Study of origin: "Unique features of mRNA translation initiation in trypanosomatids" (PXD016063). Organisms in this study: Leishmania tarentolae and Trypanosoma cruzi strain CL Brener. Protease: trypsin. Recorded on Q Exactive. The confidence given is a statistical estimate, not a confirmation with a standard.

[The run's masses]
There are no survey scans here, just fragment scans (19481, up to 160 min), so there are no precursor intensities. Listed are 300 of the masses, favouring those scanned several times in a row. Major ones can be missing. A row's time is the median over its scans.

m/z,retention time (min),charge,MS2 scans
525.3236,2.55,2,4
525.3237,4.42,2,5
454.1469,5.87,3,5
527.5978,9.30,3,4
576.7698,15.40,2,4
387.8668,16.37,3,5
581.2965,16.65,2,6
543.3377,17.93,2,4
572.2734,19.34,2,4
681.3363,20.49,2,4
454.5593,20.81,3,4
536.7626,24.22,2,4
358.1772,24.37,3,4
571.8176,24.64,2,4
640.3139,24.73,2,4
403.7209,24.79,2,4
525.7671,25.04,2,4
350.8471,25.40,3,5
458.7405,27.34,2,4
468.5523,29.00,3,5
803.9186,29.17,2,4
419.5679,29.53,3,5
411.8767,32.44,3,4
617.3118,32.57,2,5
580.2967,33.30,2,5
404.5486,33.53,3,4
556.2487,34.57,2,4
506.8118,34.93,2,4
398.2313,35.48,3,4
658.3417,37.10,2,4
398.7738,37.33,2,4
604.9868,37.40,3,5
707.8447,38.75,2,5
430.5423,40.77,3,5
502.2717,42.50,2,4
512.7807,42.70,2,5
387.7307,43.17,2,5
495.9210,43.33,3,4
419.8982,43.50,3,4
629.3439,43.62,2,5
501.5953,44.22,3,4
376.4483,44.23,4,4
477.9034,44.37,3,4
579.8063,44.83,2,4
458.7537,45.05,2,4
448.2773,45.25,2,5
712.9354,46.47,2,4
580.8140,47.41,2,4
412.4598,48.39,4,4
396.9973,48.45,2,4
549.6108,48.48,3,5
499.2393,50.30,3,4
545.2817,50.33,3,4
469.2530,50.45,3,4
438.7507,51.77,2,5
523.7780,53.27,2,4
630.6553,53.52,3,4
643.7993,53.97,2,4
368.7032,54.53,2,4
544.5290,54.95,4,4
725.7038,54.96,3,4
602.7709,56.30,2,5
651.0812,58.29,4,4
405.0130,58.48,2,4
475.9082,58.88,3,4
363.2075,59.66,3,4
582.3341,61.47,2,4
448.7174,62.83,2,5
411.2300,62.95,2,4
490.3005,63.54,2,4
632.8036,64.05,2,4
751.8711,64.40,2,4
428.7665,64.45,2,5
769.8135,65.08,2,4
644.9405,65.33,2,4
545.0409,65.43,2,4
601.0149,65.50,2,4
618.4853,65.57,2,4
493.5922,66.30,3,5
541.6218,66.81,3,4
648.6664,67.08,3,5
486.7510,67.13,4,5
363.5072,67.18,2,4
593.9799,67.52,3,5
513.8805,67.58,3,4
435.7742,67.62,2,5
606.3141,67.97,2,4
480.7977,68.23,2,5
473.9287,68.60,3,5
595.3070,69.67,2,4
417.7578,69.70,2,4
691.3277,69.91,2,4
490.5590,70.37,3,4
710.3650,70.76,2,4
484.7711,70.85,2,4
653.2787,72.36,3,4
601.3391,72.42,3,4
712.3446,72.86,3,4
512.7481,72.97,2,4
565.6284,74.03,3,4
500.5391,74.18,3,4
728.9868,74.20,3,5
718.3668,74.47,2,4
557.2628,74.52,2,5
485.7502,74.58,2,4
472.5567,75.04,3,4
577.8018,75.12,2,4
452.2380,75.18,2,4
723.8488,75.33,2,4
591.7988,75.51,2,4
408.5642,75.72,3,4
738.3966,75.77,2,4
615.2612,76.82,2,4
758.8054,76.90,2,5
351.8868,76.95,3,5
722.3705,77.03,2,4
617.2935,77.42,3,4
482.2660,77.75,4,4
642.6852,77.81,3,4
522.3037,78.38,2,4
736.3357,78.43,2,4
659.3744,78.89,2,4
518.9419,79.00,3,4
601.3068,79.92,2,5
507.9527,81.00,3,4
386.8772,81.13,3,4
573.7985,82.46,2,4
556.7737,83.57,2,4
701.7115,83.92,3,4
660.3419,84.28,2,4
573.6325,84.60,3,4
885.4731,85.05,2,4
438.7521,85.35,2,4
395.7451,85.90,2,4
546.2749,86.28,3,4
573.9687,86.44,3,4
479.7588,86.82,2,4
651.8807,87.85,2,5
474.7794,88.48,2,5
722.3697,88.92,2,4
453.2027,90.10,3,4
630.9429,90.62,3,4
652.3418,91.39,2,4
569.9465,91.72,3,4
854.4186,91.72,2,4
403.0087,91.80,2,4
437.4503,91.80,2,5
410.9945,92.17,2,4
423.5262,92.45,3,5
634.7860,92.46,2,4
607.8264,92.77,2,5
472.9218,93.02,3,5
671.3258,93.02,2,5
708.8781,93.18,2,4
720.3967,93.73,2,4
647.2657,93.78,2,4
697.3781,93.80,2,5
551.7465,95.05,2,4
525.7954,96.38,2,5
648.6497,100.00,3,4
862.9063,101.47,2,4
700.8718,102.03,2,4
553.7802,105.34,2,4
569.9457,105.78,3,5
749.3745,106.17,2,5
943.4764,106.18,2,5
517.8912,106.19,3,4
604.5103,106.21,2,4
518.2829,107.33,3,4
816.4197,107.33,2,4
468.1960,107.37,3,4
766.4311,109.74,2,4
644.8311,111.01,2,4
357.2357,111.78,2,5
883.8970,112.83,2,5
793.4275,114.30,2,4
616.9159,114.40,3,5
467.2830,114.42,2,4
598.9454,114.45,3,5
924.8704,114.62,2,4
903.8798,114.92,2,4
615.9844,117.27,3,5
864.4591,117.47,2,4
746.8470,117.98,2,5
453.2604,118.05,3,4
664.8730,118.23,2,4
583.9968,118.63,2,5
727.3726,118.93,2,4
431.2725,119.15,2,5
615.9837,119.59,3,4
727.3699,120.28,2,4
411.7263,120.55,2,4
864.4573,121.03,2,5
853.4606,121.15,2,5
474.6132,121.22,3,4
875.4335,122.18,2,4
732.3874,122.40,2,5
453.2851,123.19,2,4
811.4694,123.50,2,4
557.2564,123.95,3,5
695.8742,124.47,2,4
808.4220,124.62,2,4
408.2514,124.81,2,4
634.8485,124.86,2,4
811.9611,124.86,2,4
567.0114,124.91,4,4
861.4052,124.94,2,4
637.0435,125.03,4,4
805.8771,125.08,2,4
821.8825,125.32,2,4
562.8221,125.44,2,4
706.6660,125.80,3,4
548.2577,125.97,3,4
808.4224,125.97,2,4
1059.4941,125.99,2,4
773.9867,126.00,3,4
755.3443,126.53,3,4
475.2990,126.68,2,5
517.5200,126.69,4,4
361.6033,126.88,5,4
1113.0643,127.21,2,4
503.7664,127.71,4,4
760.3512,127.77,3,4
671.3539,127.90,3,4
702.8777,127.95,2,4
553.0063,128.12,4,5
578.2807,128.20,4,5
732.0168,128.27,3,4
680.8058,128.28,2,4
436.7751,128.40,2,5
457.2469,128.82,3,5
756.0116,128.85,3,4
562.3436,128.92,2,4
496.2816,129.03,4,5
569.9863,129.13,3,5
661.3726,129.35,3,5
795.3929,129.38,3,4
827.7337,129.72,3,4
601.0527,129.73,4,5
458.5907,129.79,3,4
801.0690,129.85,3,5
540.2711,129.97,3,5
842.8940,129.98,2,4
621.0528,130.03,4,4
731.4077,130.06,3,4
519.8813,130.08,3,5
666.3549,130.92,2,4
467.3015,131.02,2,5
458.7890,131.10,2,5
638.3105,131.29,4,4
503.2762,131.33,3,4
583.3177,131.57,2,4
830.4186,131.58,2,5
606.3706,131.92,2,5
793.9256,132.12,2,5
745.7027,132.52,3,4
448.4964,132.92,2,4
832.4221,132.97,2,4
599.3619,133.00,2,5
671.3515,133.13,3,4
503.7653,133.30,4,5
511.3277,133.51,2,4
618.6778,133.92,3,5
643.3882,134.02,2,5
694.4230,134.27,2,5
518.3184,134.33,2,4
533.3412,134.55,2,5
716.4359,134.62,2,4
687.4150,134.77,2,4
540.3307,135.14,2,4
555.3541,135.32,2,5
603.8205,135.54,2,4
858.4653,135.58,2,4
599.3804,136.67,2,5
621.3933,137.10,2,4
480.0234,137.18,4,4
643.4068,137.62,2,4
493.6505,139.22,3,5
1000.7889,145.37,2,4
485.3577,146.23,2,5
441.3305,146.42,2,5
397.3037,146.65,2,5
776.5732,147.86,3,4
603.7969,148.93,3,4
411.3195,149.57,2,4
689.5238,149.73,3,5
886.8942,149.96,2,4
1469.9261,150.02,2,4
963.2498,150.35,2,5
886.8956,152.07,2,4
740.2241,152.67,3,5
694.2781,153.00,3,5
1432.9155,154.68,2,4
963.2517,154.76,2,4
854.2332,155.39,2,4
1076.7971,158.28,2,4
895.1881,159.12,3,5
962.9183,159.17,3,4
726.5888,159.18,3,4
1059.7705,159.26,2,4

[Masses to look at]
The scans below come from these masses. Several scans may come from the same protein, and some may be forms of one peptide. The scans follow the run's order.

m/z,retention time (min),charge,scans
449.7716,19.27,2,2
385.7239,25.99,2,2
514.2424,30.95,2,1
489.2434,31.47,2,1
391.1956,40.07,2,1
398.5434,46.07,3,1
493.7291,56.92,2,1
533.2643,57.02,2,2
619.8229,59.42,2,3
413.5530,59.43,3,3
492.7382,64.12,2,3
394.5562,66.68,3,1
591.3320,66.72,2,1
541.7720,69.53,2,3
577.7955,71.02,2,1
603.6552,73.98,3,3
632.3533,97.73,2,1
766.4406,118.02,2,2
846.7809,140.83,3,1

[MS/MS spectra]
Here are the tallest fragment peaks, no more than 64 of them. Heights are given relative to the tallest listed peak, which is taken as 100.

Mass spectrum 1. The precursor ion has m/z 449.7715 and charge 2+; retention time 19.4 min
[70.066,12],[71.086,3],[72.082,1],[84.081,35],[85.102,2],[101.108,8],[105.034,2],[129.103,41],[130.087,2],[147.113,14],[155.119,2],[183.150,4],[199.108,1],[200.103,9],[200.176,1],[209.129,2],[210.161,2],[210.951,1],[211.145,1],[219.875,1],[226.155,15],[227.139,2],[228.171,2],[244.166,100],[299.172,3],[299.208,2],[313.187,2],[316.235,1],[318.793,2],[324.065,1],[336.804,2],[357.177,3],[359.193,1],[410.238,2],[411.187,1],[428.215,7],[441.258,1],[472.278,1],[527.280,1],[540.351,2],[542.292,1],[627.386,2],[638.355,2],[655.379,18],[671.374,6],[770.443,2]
Fragment annotation:
70.066: P immonium
72.082: V immonium
84.081: K-NH3 immonium
101.108: a1
129.103: y1-H2O
130.087: y1-NH3
147.113: y1
200.103: internal-AQ
200.176: a2
210.161: b2-H2O
211.145: b2-NH3
226.155: y2-H2O
227.139: y2-NH3
228.171: b2
244.166: y2
299.172: internal-VAQ
299.208: b3
313.187: internal-AQI
357.177: internal-QID
359.193: y3
410.238: b4-NH3
428.215: internal-AQID
441.258: prec-NH3++
472.278: y4
540.351: b5
627.386: a6
638.355: b6-NH3
655.379: b6
671.374: y6
770.443: y7
Possible peptides:
#1 KVAQIDPK [secure]
Source protein: Eukaryotic translation initiation factor 3 subunit 8, putative (Tc00.1047053507611.310, Q4E3G1, Trypanosoma cruzi)

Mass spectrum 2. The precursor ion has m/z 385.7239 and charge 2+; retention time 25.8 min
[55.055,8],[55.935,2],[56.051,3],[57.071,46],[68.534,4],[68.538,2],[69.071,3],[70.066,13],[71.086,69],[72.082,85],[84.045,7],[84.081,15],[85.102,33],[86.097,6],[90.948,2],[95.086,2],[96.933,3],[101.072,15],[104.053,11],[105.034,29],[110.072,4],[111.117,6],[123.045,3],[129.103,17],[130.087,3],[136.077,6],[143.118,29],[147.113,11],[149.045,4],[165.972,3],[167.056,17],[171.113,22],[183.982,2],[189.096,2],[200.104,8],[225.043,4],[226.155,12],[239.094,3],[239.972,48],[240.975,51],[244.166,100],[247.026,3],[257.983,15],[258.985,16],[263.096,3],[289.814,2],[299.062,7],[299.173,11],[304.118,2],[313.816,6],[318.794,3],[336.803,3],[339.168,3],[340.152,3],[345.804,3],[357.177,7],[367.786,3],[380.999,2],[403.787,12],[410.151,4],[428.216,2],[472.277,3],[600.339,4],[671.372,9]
Against scan 1, the neutral mass is about 128.10 Da lighter. The peaks in common include scan 1's y1, y2, y4 and y6. Shifted by that mass: scan 1's b3 to 171.113 (b2 here).
Fragment annotation:
70.066: P immonium
72.082: V immonium
84.045: Q-NH3 immonium
84.081: K-NH3 immonium
86.097: L/I immonium
101.072: Q immonium
129.103: y1-H2O
130.087: y1-NH3
143.118: a2
147.113: y1
171.113: b2
226.155: y2-H2O
244.166: y2
299.173: b3
357.177: internal-QID
428.216: internal-AQID
472.277: y4
600.339: y5
671.372: y6
Possible peptides:
#1 VAQIDPK [probable]
Source protein: Eukaryotic translation initiation factor 3 subunit 8, putative (Tc00.1047053507611.310, Q4E3G1, Trypanosoma cruzi)

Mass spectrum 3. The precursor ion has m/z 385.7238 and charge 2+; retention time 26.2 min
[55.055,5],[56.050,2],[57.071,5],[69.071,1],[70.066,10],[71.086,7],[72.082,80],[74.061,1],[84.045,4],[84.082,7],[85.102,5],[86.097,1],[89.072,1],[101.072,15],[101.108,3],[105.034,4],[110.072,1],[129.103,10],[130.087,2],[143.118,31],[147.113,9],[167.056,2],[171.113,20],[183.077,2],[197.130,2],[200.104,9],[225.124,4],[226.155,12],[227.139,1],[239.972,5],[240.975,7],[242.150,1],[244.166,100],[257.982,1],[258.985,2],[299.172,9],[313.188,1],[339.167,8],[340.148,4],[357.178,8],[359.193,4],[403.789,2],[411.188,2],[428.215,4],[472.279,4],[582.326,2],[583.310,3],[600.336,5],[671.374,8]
The same precursor as scan 2 and at about the same time. Recurring here: that scan's b2, b3, y1, y2, y4, y5 and y6.
Fragment annotation:
70.066: P immonium
72.082: V immonium
84.045: Q-NH3 immonium
84.082: K-NH3 immonium
86.097: L/I immonium
101.072: Q immonium
101.108: K immonium
129.103: y1-H2O
130.087: y1-NH3
143.118: a2
147.113: y1
171.113: b2
200.104: internal-AQ
226.155: y2-H2O
227.139: y2-NH3
242.150: internal-QI
244.166: y2
299.172: b3
313.188: internal-AQI
357.178: internal-QID
359.193: y3
428.215: internal-AQID
472.279: y4
582.326: y5-H2O
583.310: y5-NH3
600.336: y5
671.374: y6
Possible peptides:
#1 VAQIDPK [secure]
Source protein: Eukaryotic translation initiation factor 3 subunit 8, putative (Tc00.1047053507611.310, Q4E3G1, Trypanosoma cruzi)

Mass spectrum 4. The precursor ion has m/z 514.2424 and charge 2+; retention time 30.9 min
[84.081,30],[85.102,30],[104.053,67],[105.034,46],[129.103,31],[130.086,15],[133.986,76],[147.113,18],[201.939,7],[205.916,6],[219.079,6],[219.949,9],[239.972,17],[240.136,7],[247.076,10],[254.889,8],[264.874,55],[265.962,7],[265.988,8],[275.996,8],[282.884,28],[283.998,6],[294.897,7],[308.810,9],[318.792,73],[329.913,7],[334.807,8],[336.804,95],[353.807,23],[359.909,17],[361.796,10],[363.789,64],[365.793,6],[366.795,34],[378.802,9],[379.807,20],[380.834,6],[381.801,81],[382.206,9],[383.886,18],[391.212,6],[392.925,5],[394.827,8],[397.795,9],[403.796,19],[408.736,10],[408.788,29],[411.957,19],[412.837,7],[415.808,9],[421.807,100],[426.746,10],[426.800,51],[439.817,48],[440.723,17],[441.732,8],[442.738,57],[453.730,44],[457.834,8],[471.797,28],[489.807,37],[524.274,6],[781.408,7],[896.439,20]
Fragment annotation:
84.081: K-NH3 immonium
104.053: M immonium
129.103: y1-H2O
130.086: y1-NH3
147.113: y1
219.079: a2
247.076: b2
382.206: y6-H2O++
391.212: y6++
524.274: y4
781.408: y6
896.439: y7
Possible peptides:
#1 MDEKETFK [probable]
Source protein: Eukaryotic translation initiation factor 3 subunit 8, putative (Tc00.1047053507611.310, Q4E3G1, Trypanosoma cruzi)

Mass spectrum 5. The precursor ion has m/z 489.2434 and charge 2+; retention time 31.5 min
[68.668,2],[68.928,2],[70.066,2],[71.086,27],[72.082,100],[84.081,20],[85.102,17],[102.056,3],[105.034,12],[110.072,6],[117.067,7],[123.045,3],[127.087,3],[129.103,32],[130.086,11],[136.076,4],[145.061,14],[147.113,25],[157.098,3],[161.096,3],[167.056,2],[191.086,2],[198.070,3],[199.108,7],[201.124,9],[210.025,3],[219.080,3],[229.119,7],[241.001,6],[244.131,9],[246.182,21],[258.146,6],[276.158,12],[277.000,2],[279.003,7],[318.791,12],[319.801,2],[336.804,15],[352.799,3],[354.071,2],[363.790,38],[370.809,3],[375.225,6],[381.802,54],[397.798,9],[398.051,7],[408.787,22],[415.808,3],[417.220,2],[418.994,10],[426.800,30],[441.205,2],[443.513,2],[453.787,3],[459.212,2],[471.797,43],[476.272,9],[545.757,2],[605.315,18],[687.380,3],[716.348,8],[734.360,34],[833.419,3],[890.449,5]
Fragment annotation:
72.082: V immonium
84.081: K-NH3 immonium
102.056: E immonium
117.067: a2
129.103: y1-H2O
130.086: y1-NH3
145.061: b2
147.113: y1
244.131: b3
258.146: y2-H2O
276.158: y2
375.225: y3
417.220: y7++
459.212: internal-VEET
476.272: y4
605.315: y5
716.348: y6-H2O
734.360: y6
833.419: y7
890.449: y8
Possible peptides:
#1 SGVEETVEK [secure]
Source protein: Eukaryotic translation initiation factor 3 subunit 8, putative (Tc00.1047053507611.310, Q4E3G1, Trypanosoma cruzi)

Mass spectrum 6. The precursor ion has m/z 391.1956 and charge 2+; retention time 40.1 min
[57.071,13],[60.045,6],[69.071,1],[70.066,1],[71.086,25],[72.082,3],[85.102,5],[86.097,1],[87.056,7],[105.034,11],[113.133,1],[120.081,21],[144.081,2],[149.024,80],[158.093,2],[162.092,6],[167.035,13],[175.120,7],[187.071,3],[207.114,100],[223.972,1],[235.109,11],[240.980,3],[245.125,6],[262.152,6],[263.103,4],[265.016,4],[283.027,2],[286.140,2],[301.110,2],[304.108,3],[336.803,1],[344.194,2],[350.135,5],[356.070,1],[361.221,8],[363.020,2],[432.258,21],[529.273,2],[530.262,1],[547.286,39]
Fragment annotation:
60.045: a1
72.082: V immonium
120.081: F immonium
158.093: y1-NH3
175.120: y1
187.071: internal-DA
207.114: a2
235.109: b2
245.125: y2-NH3
262.152: y2
263.103: internal-FD
286.140: internal-DAV
344.194: y3-NH3
350.135: b3
361.221: y3
432.258: y4
529.273: y5-H2O
530.262: y5-NH3
547.286: y5
Possible peptides:
#1 SFDAVSR [probable]
Source protein: Eukaryotic translation initiation factor 3 subunit 8, putative (Tc00.1047053507611.310, Q4E3G1, Trypanosoma cruzi)

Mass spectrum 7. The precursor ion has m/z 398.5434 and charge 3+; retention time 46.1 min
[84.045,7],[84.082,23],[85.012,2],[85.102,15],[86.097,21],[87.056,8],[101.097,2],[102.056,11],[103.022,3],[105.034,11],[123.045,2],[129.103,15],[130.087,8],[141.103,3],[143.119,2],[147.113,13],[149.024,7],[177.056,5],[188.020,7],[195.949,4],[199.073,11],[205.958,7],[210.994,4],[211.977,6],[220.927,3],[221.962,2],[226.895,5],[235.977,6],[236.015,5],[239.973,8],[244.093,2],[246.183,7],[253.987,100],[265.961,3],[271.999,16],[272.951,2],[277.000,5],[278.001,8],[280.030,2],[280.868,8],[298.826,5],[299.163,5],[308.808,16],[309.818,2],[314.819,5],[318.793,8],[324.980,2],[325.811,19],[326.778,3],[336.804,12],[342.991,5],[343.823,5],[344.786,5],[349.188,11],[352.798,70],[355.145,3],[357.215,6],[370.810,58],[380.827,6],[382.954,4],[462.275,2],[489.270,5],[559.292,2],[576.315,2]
Fragment annotation:
84.045: E-H2O immonium
84.082: K-NH3 immonium
86.097: L/I immonium
87.056: N immonium
102.056: E immonium
129.103: y1-H2O
130.087: y1-NH3
147.113: y1
246.183: y2
349.188: b3
357.215: y3-H2O
462.275: b4
489.270: y4
559.292: b5-NH3
576.315: b5
Possible peptides:
#1 KYGLNENEVK [probable]
Source protein: Eukaryotic translation initiation factor 3 subunit 8, putative (Tc00.1047053507611.310, Q4E3G1, Trypanosoma cruzi)

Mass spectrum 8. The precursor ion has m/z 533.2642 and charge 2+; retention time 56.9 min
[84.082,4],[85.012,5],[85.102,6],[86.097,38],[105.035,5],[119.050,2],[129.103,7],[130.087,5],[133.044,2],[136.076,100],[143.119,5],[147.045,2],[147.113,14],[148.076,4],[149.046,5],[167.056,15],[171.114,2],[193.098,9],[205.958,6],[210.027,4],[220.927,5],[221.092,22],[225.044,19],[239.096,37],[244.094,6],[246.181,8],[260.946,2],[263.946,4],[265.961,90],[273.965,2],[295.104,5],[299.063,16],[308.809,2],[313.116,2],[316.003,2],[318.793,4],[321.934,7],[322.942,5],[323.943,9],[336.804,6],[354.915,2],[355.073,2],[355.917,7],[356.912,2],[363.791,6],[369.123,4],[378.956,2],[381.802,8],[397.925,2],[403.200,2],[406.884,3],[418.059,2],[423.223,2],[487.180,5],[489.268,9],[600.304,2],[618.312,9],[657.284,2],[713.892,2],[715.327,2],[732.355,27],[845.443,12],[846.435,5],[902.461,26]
Against scan 7, the neutral mass is about 128.09 Da lighter. Shared peaks include scan 7's y1, y2 and y4. Moved by the same mass: scan 7's b3 to 221.092 (b2 here).
Fragment annotation:
84.082: K-NH3 immonium
86.097: L/I immonium
129.103: y1-H2O
130.087: y1-NH3
136.076: Y immonium
143.119: internal-GL-CO
147.113: y1
171.114: internal-GL
193.098: a2
221.092: b2
244.094: internal-NE
246.181: y2
423.223: y7++
487.180: internal-NENE
489.268: y4
600.304: y5-H2O
618.312: y5
715.327: y6-NH3
732.355: y6
845.443: y7
902.461: y8
Possible peptides:
#1 YGLNENEVK [secure]
Source protein: Eukaryotic translation initiation factor 3 subunit 8, putative (Tc00.1047053507611.310, Q4E3G1, Trypanosoma cruzi)

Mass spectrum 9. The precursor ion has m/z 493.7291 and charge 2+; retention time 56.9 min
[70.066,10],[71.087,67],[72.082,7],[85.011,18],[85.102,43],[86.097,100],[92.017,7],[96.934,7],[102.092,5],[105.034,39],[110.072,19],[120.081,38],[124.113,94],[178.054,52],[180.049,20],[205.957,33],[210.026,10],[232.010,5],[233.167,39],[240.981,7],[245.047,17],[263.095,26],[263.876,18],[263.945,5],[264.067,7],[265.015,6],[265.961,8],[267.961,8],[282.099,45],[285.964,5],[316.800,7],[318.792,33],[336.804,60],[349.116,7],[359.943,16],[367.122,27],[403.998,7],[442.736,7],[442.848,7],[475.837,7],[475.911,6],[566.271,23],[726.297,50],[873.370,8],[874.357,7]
Fragment annotation:
86.097: L/I immonium
120.081: F immonium
233.167: a2
566.271: y4
726.297: y5
873.370: y6
Possible peptides:
#1 IFC[Carbamidomethyl]YNNR [favoured]
Source protein: Eukaryotic translation initiation factor 3 subunit 8, putative (Tc00.1047053507611.310, Q4E3G1, Trypanosoma cruzi), if the peptide is right

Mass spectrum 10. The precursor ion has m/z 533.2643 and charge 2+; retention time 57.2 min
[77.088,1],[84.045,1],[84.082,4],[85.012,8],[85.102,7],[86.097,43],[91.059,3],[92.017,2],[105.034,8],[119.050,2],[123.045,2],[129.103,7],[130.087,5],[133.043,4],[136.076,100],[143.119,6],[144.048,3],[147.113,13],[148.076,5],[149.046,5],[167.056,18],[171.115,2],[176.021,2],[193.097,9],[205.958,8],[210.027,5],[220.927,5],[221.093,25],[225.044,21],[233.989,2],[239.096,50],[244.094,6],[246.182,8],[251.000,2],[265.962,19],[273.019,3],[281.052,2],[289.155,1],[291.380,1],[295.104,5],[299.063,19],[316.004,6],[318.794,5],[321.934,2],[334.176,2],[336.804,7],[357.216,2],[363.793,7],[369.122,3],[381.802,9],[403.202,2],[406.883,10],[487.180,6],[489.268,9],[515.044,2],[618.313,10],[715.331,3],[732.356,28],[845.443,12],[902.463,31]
The same precursor as scan 8 and at about the same time. Shared peaks include that scan's b2, y1, y2, y4, y5, y6, y7 and y8.
Fragment annotation:
84.045: E-H2O immonium
84.082: K-NH3 immonium
86.097: L/I immonium
129.103: y1-H2O
130.087: y1-NH3
136.076: Y immonium
143.119: internal-GL-CO
147.113: y1
171.115: internal-GL
193.097: a2
221.093: b2
244.094: internal-NE
246.182: y2
334.176: b3
357.216: y3-H2O
487.180: internal-NENE
489.268: y4
618.313: y5
715.331: y6-NH3
732.356: y6
845.443: y7
902.463: y8
Possible peptides:
#1 YGLNENEVK [secure]
Source protein: Eukaryotic translation initiation factor 3 subunit 8, putative (Tc00.1047053507611.310, Q4E3G1, Trypanosoma cruzi)

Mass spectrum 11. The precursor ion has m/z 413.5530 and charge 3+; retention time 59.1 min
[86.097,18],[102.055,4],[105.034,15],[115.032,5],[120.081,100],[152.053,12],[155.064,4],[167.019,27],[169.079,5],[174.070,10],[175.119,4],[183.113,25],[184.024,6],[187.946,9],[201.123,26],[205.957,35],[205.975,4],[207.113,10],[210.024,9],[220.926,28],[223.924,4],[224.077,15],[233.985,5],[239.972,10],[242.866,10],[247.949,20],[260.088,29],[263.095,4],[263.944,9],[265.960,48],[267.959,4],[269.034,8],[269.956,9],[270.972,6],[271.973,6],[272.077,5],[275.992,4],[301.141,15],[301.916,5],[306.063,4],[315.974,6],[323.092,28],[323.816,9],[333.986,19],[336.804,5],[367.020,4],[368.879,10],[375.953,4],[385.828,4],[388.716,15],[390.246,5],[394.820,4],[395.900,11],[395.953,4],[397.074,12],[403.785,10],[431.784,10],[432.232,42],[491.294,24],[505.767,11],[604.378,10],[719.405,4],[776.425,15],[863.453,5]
Fragment annotation:
86.097: L/I immonium
102.055: a1
120.081: F immonium
175.119: y1
201.123: a2
260.088: internal-SGD
388.716: y7++
390.246: y3
432.232: y8++
491.294: y4
505.767: y9++
604.378: y5
719.405: y6
776.425: y7
863.453: y8
Possible peptides:
#1 EVFSGDLTSKR [secure]
Source protein: Eukaryotic translation initiation factor 3 subunit 8, putative (Tc00.1047053507611.310, Q4E3G1, Trypanosoma cruzi)

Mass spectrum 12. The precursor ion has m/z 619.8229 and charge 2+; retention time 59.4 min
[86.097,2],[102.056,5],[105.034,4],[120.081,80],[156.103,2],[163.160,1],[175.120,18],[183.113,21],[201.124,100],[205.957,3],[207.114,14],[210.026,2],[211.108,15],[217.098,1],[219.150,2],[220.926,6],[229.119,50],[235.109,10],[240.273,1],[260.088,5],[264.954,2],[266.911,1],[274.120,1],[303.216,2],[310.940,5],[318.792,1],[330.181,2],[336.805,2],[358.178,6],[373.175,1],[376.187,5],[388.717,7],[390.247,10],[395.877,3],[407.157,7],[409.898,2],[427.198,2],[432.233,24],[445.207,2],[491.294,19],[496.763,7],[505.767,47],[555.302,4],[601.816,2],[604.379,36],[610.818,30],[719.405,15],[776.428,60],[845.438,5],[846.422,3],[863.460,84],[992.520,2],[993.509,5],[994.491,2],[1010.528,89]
Same neutral mass as scan 11, at another charge and at about the same time. The peaks in common include that scan's y4, y5, y6, y7, y7++, y8, y8++ and y9++.
Fragment annotation:
86.097: L/I immonium
102.056: a1
120.081: F immonium
175.120: y1
201.124: a2
207.114: internal-FS-CO
211.108: b2-H2O
217.098: internal-FS-H2O
229.119: b2
235.109: internal-FS
260.088: internal-SGD
303.216: y2
358.178: b3-H2O
373.175: internal-SGDL
376.187: b3
388.717: y7++
390.247: y3
407.157: internal-FSGD
432.233: y8++
445.207: b4-H2O
491.294: y4
496.763: y9-H2O++
505.767: y9++
555.302: y10++
604.379: y5
610.818: prec-H2O++
719.405: y6
776.428: y7
863.460: y8
992.520: y9-H2O
993.509: y9-NH3
1010.528: y9
Possible peptides:
#1 EVFSGDLTSKR [secure]
Source protein: Eukaryotic translation initiation factor 3 subunit 8, putative (Tc00.1047053507611.310, Q4E3G1, Trypanosoma cruzi)

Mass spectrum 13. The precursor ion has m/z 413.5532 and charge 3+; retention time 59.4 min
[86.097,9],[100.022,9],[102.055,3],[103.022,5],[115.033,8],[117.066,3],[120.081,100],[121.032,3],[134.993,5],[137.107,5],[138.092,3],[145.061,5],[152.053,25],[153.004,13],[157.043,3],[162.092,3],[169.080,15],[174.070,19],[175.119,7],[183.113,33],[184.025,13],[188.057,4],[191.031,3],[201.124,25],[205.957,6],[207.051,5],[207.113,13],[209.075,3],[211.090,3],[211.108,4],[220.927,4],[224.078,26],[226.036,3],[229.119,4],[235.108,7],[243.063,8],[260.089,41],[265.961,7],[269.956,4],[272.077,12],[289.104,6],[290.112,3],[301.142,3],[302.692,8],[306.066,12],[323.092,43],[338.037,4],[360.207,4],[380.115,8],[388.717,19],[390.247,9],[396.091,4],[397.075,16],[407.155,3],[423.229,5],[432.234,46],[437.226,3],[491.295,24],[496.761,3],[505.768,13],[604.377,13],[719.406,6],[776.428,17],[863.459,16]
The same precursor as scan 11 and at about the same time. The peaks in common include scan 11's y4, y5, y6, y7, y7++, y8, y8++ and y9++.
Fragment annotation:
86.097: L/I immonium
102.055: a1
117.066: internal-SG-CO
120.081: F immonium
145.061: internal-SG
175.119: y1
201.124: a2
207.113: internal-FS-CO
211.108: b2-H2O
229.119: b2
235.108: internal-FS
260.089: internal-SGD
302.692: y5++
360.207: y6++
388.717: y7++
390.247: y3
407.155: internal-FSGD
423.229: y8-H2O++
432.234: y8++
491.295: y4
496.761: y9-H2O++
505.768: y9++
604.377: y5
719.406: y6
776.428: y7
863.459: y8
Possible peptides:
#1 EVFSGDLTSKR [probable]
Source protein: Eukaryotic translation initiation factor 3 subunit 8, putative (Tc00.1047053507611.310, Q4E3G1, Trypanosoma cruzi)

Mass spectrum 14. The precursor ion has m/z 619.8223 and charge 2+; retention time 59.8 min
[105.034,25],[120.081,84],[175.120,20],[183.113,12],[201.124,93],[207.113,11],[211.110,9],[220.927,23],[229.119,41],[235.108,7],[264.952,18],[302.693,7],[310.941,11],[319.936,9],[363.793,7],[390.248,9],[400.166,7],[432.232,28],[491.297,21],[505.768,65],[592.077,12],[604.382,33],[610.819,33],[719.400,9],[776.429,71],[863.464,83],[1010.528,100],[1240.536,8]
The same precursor as scan 12 and at about the same time. The peaks in common include that scan's y4, y5, y6, y7, y8, y8++, y9 and y9++.
Fragment annotation:
120.081: F immonium
175.120: y1
201.124: a2
207.113: internal-FS-CO
211.110: b2-H2O
229.119: b2
235.108: internal-FS
302.693: y5++
390.248: y3
432.232: y8++
491.297: y4
505.768: y9++
604.382: y5
610.819: prec-H2O++
719.400: y6
776.429: y7
863.464: y8
1010.528: y9
Possible peptides:
#1 EVFSGDLTSKR [secure]
Source protein: Eukaryotic translation initiation factor 3 subunit 8, putative (Tc00.1047053507611.310, Q4E3G1, Trypanosoma cruzi)

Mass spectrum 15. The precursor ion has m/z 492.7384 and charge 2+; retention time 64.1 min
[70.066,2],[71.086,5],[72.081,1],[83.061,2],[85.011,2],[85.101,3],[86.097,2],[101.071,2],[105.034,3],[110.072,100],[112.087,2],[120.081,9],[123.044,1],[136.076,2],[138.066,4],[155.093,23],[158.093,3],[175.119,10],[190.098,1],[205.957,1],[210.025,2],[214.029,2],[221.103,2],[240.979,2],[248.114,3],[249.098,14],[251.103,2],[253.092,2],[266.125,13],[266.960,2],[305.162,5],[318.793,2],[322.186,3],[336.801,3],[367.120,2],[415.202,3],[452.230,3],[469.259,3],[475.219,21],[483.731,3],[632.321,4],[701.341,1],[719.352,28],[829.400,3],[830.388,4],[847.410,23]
Fragment annotation:
101.071: Q immonium
110.072: H immonium
112.087: R-NH3 immonium
120.081: F immonium
136.076: Y immonium
158.093: y1-NH3
175.119: y1
248.114: b2-H2O
249.098: b2-NH3
251.103: internal-SY
266.125: b2
305.162: y2-NH3
322.186: y2
415.202: y6-H2O++
452.230: y3-NH3
469.259: y3
483.731: prec-H2O++
632.321: y4
701.341: y5-H2O
719.352: y5
829.400: y6-H2O
830.388: y6-NH3
847.410: y6
Possible peptides:
#1 HQSYFFR [secure]
Source protein: Eukaryotic translation initiation factor 3 subunit 8, putative (Tc00.1047053507611.310, Q4E3G1, Trypanosoma cruzi)

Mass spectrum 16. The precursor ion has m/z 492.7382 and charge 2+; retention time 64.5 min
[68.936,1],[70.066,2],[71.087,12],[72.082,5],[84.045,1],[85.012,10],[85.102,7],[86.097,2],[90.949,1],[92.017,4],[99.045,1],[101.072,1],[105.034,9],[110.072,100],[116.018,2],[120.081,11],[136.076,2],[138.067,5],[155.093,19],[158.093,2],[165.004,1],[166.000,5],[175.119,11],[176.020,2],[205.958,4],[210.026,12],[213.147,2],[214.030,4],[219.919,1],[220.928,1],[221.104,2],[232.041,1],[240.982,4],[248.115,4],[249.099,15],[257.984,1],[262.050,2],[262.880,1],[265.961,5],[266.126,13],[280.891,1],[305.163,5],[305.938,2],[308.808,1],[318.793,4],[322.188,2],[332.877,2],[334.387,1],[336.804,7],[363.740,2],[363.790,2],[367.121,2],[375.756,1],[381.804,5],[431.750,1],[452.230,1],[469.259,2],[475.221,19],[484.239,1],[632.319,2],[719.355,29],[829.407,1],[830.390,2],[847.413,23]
Same precursor as scan 15 and at about the same time. Recurring here: scan 15's b2, y1, y2, y3, y4, y5 and y6.
Fragment annotation:
84.045: Q-NH3 immonium
101.072: Q immonium
110.072: H immonium
120.081: F immonium
136.076: Y immonium
158.093: y1-NH3
175.119: y1
248.115: b2-H2O
249.099: b2-NH3
266.126: b2
305.163: y2-NH3
322.188: y2
452.230: y3-NH3
469.259: y3
632.319: y4
719.355: y5
829.407: y6-H2O
830.390: y6-NH3
847.413: y6
Possible peptides:
#1 HQSYFFR [secure]
Source protein: Eukaryotic translation initiation factor 3 subunit 8, putative (Tc00.1047053507611.310, Q4E3G1, Trypanosoma cruzi)

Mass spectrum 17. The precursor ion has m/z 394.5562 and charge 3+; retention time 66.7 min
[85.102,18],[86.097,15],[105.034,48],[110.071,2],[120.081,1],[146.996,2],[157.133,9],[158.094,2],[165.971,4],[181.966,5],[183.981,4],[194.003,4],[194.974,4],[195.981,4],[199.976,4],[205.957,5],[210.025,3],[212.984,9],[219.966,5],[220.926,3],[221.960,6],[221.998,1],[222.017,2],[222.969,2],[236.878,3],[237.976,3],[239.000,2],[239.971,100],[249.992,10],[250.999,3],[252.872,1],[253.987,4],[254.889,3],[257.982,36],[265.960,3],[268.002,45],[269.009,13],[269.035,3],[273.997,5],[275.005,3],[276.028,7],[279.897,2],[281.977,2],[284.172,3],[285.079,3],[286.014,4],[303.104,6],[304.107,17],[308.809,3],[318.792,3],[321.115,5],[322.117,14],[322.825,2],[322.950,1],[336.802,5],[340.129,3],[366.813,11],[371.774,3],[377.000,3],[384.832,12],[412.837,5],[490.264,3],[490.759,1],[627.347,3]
Fragment annotation:
86.097: L/I immonium
110.071: H immonium
157.133: a2
284.172: y2
490.264: y8-H2O++
490.759: y8-NH3++
627.347: y5
Possible peptides:
#1 ALQELTEIHK [uncertain]
Source protein: Eukaryotic translation initiation factor 3 subunit 8, putative (Tc00.1047053507611.310, Q4E3G1, Trypanosoma cruzi), if the peptide is right

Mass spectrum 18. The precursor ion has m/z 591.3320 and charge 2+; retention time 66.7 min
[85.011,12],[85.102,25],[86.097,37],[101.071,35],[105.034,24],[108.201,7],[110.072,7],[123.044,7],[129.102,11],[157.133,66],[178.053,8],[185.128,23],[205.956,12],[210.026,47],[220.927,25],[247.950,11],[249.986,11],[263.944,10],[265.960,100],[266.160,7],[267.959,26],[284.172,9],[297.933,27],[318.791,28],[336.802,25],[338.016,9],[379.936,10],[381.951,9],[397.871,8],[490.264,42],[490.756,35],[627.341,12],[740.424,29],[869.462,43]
Fragment annotation:
86.097: L/I immonium
101.071: Q immonium
110.072: H immonium
129.102: y1-H2O
157.133: a2
185.128: b2
266.160: y2-H2O
284.172: y2
490.264: y8-H2O++
490.756: y8-NH3++
627.341: y5
740.424: y6
869.462: y7
Possible peptides:
#1 ALQELTEIHK [secure]
Source protein: Eukaryotic translation initiation factor 3 subunit 8, putative (Tc00.1047053507611.310, Q4E3G1, Trypanosoma cruzi)

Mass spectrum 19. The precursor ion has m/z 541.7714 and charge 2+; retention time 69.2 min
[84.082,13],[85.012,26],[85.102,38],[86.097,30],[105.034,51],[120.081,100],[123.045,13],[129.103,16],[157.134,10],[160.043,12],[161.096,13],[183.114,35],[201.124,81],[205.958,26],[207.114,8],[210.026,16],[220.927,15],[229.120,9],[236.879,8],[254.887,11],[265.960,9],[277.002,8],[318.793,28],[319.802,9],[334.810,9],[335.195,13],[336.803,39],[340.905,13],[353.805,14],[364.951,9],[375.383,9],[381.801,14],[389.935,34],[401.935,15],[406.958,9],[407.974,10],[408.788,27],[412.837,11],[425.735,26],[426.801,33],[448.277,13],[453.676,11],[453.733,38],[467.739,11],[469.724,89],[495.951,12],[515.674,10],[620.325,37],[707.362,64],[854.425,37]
Relative to scan 14, the neutral mass is about 156.10 Da lighter. Recurring here: that scan's b2. Moved by the same mass: scan 14's y4 to 335.195 (y3 here), y5 to 448.277 (y4 here), y7 to 620.325 (y6 here), y8 to 707.362 (y7 here), y9 to 854.425 (y8 here).
Fragment annotation:
84.082: K-NH3 immonium
86.097: L/I immonium
120.081: F immonium
129.103: y1-H2O
201.124: a2
229.120: b2
335.195: y3
448.277: y4
620.325: y6
707.362: y7
854.425: y8
Possible peptides:
#1 EVFSGDLTSK [secure]
Source protein: Eukaryotic translation initiation factor 3 subunit 8, putative (Tc00.1047053507611.310, Q4E3G1, Trypanosoma cruzi)

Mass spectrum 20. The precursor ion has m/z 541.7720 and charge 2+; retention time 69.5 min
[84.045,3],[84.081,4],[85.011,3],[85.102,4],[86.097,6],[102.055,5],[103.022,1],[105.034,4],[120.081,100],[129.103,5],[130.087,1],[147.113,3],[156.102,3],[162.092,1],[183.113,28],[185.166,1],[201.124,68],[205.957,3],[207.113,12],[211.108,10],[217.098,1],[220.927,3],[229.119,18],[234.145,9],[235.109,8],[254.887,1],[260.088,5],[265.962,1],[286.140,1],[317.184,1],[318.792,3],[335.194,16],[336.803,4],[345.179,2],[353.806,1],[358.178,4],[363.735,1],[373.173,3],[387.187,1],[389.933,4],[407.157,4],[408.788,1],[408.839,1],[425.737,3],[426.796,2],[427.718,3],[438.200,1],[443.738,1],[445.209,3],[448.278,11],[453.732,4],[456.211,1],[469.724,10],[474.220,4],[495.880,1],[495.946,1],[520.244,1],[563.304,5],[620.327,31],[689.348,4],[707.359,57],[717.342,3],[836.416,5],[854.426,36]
The same precursor as scan 19 and at about the same time. Recurring here: that scan's b2, y3, y4, y6, y7 and y8.
Fragment annotation:
84.045: E-H2O immonium
84.081: K-NH3 immonium
86.097: L/I immonium
102.055: a1
120.081: F immonium
129.103: y1-H2O
130.087: y1-NH3
147.113: y1
201.124: a2
207.113: internal-FS-CO
211.108: b2-H2O
217.098: internal-FS-H2O
229.119: b2
234.145: y2
235.109: internal-FS
260.088: internal-SGD
286.140: internal-GDL
317.184: y3-H2O
335.194: y3
345.179: y7-H2O++
358.178: b3-H2O
373.173: internal-SGDL
387.187: internal-GDLT
407.157: internal-FSGD
427.718: y8++
445.209: b4-H2O
448.278: y4
520.244: b5
563.304: y5
620.327: y6
689.348: y7-H2O
707.359: y7
836.416: y8-H2O
854.426: y8
Possible peptides:
#1 EVFSGDLTSK [secure]
Source protein: Eukaryotic translation initiation factor 3 subunit 8, putative (Tc00.1047053507611.310, Q4E3G1, Trypanosoma cruzi)

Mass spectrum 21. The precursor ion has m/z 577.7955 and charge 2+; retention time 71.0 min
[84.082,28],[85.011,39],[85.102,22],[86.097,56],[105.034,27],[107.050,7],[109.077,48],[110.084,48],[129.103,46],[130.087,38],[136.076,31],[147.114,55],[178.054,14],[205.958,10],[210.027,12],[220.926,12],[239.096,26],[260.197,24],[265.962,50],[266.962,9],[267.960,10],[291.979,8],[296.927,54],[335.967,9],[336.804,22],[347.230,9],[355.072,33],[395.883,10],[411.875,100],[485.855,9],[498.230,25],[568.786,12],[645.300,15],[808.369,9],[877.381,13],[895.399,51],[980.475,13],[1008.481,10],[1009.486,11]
Fragment annotation:
84.082: K-NH3 immonium
86.097: L/I immonium
129.103: y1-H2O
130.087: y1-NH3
136.076: Y immonium
147.114: y1
260.197: y2
347.230: y3
498.230: b4
568.786: prec-H2O++
645.300: b5
808.369: b6
877.381: b7-H2O
895.399: b7
980.475: y8-H2O
1008.481: b8
1009.486: b8 isotope
Possible peptides:
#1 RPEDFYSLK [secure]
Source protein: Eukaryotic translation initiation factor 3 subunit 8, putative (Tc00.1047053507611.310, Q4E3G1, Trypanosoma cruzi)

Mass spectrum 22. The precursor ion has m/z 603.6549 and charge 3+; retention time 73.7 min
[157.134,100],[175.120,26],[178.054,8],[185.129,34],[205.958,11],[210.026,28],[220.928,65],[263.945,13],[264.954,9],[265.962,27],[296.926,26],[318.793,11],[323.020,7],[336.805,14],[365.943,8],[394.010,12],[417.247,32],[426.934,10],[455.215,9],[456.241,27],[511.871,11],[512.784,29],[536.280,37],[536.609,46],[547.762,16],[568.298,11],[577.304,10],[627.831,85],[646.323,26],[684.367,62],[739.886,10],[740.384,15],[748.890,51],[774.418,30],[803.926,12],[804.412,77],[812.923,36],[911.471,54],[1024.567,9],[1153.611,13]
Fragment annotation:
157.134: a2
175.120: y1
185.129: b2
417.247: y3
456.241: y7++
512.784: y8++
568.298: y9-H2O++
577.304: y9++
627.831: y10++
646.323: y5
684.367: y11++
739.886: y12-H2O++
740.384: y12-NH3++
748.890: y12++
774.418: y6
803.926: y13-H2O++
804.412: y13-NH3++
812.923: y13++
911.471: y7
1024.567: y8
1153.611: y9
Possible peptides:
#1 ALQELTEIHKNDIER [secure]
Source protein: Eukaryotic translation initiation factor 3 subunit 8, putative (Tc00.1047053507611.310, Q4E3G1, Trypanosoma cruzi)

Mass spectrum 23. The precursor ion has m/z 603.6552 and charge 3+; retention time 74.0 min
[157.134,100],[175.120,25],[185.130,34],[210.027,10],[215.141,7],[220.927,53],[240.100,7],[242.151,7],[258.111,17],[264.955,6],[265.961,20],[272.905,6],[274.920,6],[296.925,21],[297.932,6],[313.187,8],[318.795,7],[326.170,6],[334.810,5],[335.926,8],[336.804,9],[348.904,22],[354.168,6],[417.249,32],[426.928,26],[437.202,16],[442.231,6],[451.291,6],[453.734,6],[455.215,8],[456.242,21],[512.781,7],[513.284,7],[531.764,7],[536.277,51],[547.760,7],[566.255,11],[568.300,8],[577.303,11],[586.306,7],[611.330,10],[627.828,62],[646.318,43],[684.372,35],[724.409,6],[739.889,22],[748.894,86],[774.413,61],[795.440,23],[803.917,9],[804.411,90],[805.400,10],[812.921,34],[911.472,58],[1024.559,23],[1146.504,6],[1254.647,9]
The same precursor as scan 22 and at about the same time. Recurring here: scan 22's y7++, y8, y8++, y9++, y10++, y11++, y12++ and y13++.
Fragment annotation:
157.134: a2
175.120: y1
185.130: b2
215.141: internal-LT
240.100: internal-QE-H2O
242.151: internal-LQ
258.111: internal-QE
313.187: b3
417.249: y3
442.231: b4
456.242: y7++
512.781: y8++
513.284: y8++ isotope
568.300: y9-H2O++
577.303: y9++
627.828: y10++
646.318: y5
684.372: y11++
739.889: y12-H2O++
748.894: y12++
774.413: y6
803.917: y13-H2O++
804.411: y13-NH3++
812.921: y13++
911.472: y7
1024.559: y8
1254.647: y10
Possible peptides:
#1 ALQELTEIHKNDIER [secure]
Source protein: Eukaryotic translation initiation factor 3 subunit 8, putative (Tc00.1047053507611.310, Q4E3G1, Trypanosoma cruzi)

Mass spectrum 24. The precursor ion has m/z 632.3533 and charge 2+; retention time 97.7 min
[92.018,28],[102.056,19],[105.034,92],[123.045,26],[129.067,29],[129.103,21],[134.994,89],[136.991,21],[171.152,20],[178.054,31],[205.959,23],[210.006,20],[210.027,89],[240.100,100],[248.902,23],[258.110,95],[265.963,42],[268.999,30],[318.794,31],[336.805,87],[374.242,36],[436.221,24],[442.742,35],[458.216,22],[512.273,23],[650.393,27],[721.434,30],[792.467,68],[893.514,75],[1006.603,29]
Fragment annotation:
102.056: a1
129.103: y1-H2O
240.100: b2-H2O
258.110: b2
374.242: y3
650.393: y5
721.434: y6
792.467: y7
893.514: y8
1006.603: y9
Possible peptides:
#1 EQLTAAYINLK [secure]
Source protein: Eukaryotic translation initiation factor 3 subunit 8, putative (Tc00.1047053507611.310, Q4E3G1, Trypanosoma cruzi)

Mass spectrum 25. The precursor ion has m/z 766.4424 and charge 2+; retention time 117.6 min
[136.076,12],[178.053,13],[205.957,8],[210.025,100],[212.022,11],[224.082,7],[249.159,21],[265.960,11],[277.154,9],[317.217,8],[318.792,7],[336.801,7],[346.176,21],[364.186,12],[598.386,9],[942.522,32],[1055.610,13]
Fragment annotation:
136.076: Y immonium
249.159: a2
277.154: b2
317.217: y3
346.176: b3-H2O
364.186: b3
598.386: y6
942.522: y9
1055.610: y10
Possible peptides:
#1 IYSLITENPAIAVK [probable]
Source protein: Eukaryotic translation initiation factor 3 subunit 8, putative (Tc00.1047053507611.310, Q4E3G1, Trypanosoma cruzi)

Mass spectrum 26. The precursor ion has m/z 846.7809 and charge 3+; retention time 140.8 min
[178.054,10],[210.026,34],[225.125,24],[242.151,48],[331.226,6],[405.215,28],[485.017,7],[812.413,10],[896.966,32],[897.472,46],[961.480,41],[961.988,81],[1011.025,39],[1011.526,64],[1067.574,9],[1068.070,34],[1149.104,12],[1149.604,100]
Fragment annotation:
225.125: b2-NH3
242.151: b2
331.226: y2
405.215: b3
896.966: y16++
897.472: y16++ isotope
961.480: y17++
961.988: y17++ isotope
1011.025: y18++
1011.526: y18++ isotope
1067.574: y19++
1149.104: y20++
Possible peptides:
#1 LQYLVEGIAESVVEVAQYSERR [probable]
Source protein: Eukaryotic translation initiation factor 3 subunit 8, putative (Tc00.1047053507611.310, Q4E3G1, Trypanosoma cruzi)

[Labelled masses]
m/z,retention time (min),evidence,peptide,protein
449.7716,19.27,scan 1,KVAQIDPK,"Eukaryotic translation initiation factor 3 subunit 8, putative (Q4E3G1)"
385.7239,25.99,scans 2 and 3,VAQIDPK,"Eukaryotic translation initiation factor 3 subunit 8, putative (Q4E3G1)"
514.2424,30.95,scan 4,MDEKETFK,"Eukaryotic translation initiation factor 3 subunit 8, putative (Q4E3G1)"
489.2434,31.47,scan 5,SGVEETVEK,"Eukaryotic translation initiation factor 3 subunit 8, putative (Q4E3G1)"
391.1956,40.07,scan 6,SFDAVSR,"Eukaryotic translation initiation factor 3 subunit 8, putative (Q4E3G1)"
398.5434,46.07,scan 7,KYGLNENEVK,"Eukaryotic translation initiation factor 3 subunit 8, putative (Q4E3G1)"
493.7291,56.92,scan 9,IFC[Carbamidomethyl]YNNR (uncertain),"Eukaryotic translation initiation factor 3 subunit 8, putative (Q4E3G1), if the peptide is right"
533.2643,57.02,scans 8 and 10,YGLNENEVK,"Eukaryotic translation initiation factor 3 subunit 8, putative (Q4E3G1)"
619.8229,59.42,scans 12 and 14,EVFSGDLTSKR,"Eukaryotic translation initiation factor 3 subunit 8, putative (Q4E3G1)"
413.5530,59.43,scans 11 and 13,EVFSGDLTSKR,"Eukaryotic translation initiation factor 3 subunit 8, putative (Q4E3G1)"
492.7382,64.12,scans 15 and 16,HQSYFFR,"Eukaryotic translation initiation factor 3 subunit 8, putative (Q4E3G1)"
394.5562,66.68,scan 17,ALQELTEIHK (uncertain),"Eukaryotic translation initiation factor 3 subunit 8, putative (Q4E3G1), if the peptide is right"
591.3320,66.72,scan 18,ALQELTEIHK,"Eukaryotic translation initiation factor 3 subunit 8, putative (Q4E3G1)"
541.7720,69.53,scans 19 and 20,EVFSGDLTSK,"Eukaryotic translation initiation factor 3 subunit 8, putative (Q4E3G1)"
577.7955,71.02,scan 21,RPEDFYSLK,"Eukaryotic translation initiation factor 3 subunit 8, putative (Q4E3G1)"
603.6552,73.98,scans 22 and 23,ALQELTEIHKNDIER,"Eukaryotic translation initiation factor 3 subunit 8, putative (Q4E3G1)"
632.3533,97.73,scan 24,EQLTAAYINLK,"Eukaryotic translation initiation factor 3 subunit 8, putative (Q4E3G1)"
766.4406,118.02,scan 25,IYSLITENPAIAVK,"Eukaryotic translation initiation factor 3 subunit 8, putative (Q4E3G1)"
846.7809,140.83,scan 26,LQYLVEGIAESVVEVAQYSERR,"Eukaryotic translation initiation factor 3 subunit 8, putative (Q4E3G1)"

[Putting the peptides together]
- Scans 1, 2, 3, 4, 5, 6, 7, 8, 10, 11, 12, 13, 14, 15, 16, 18, 19, 20, 21, 22, 23, 24, 25 and 26: 16 peptides of Eukaryotic translation initiation factor 3 subunit 8, putative (Tc00.1047053507611.310, Q4E3G1, Trypanosoma cruzi). These scans cover residues 27-34, 119-135, 140-154, 244-275, 420-428, 533-539, 558-568, 629-638 and 673-694 of its 716 residues. Scans 9 and 17 may belong here too.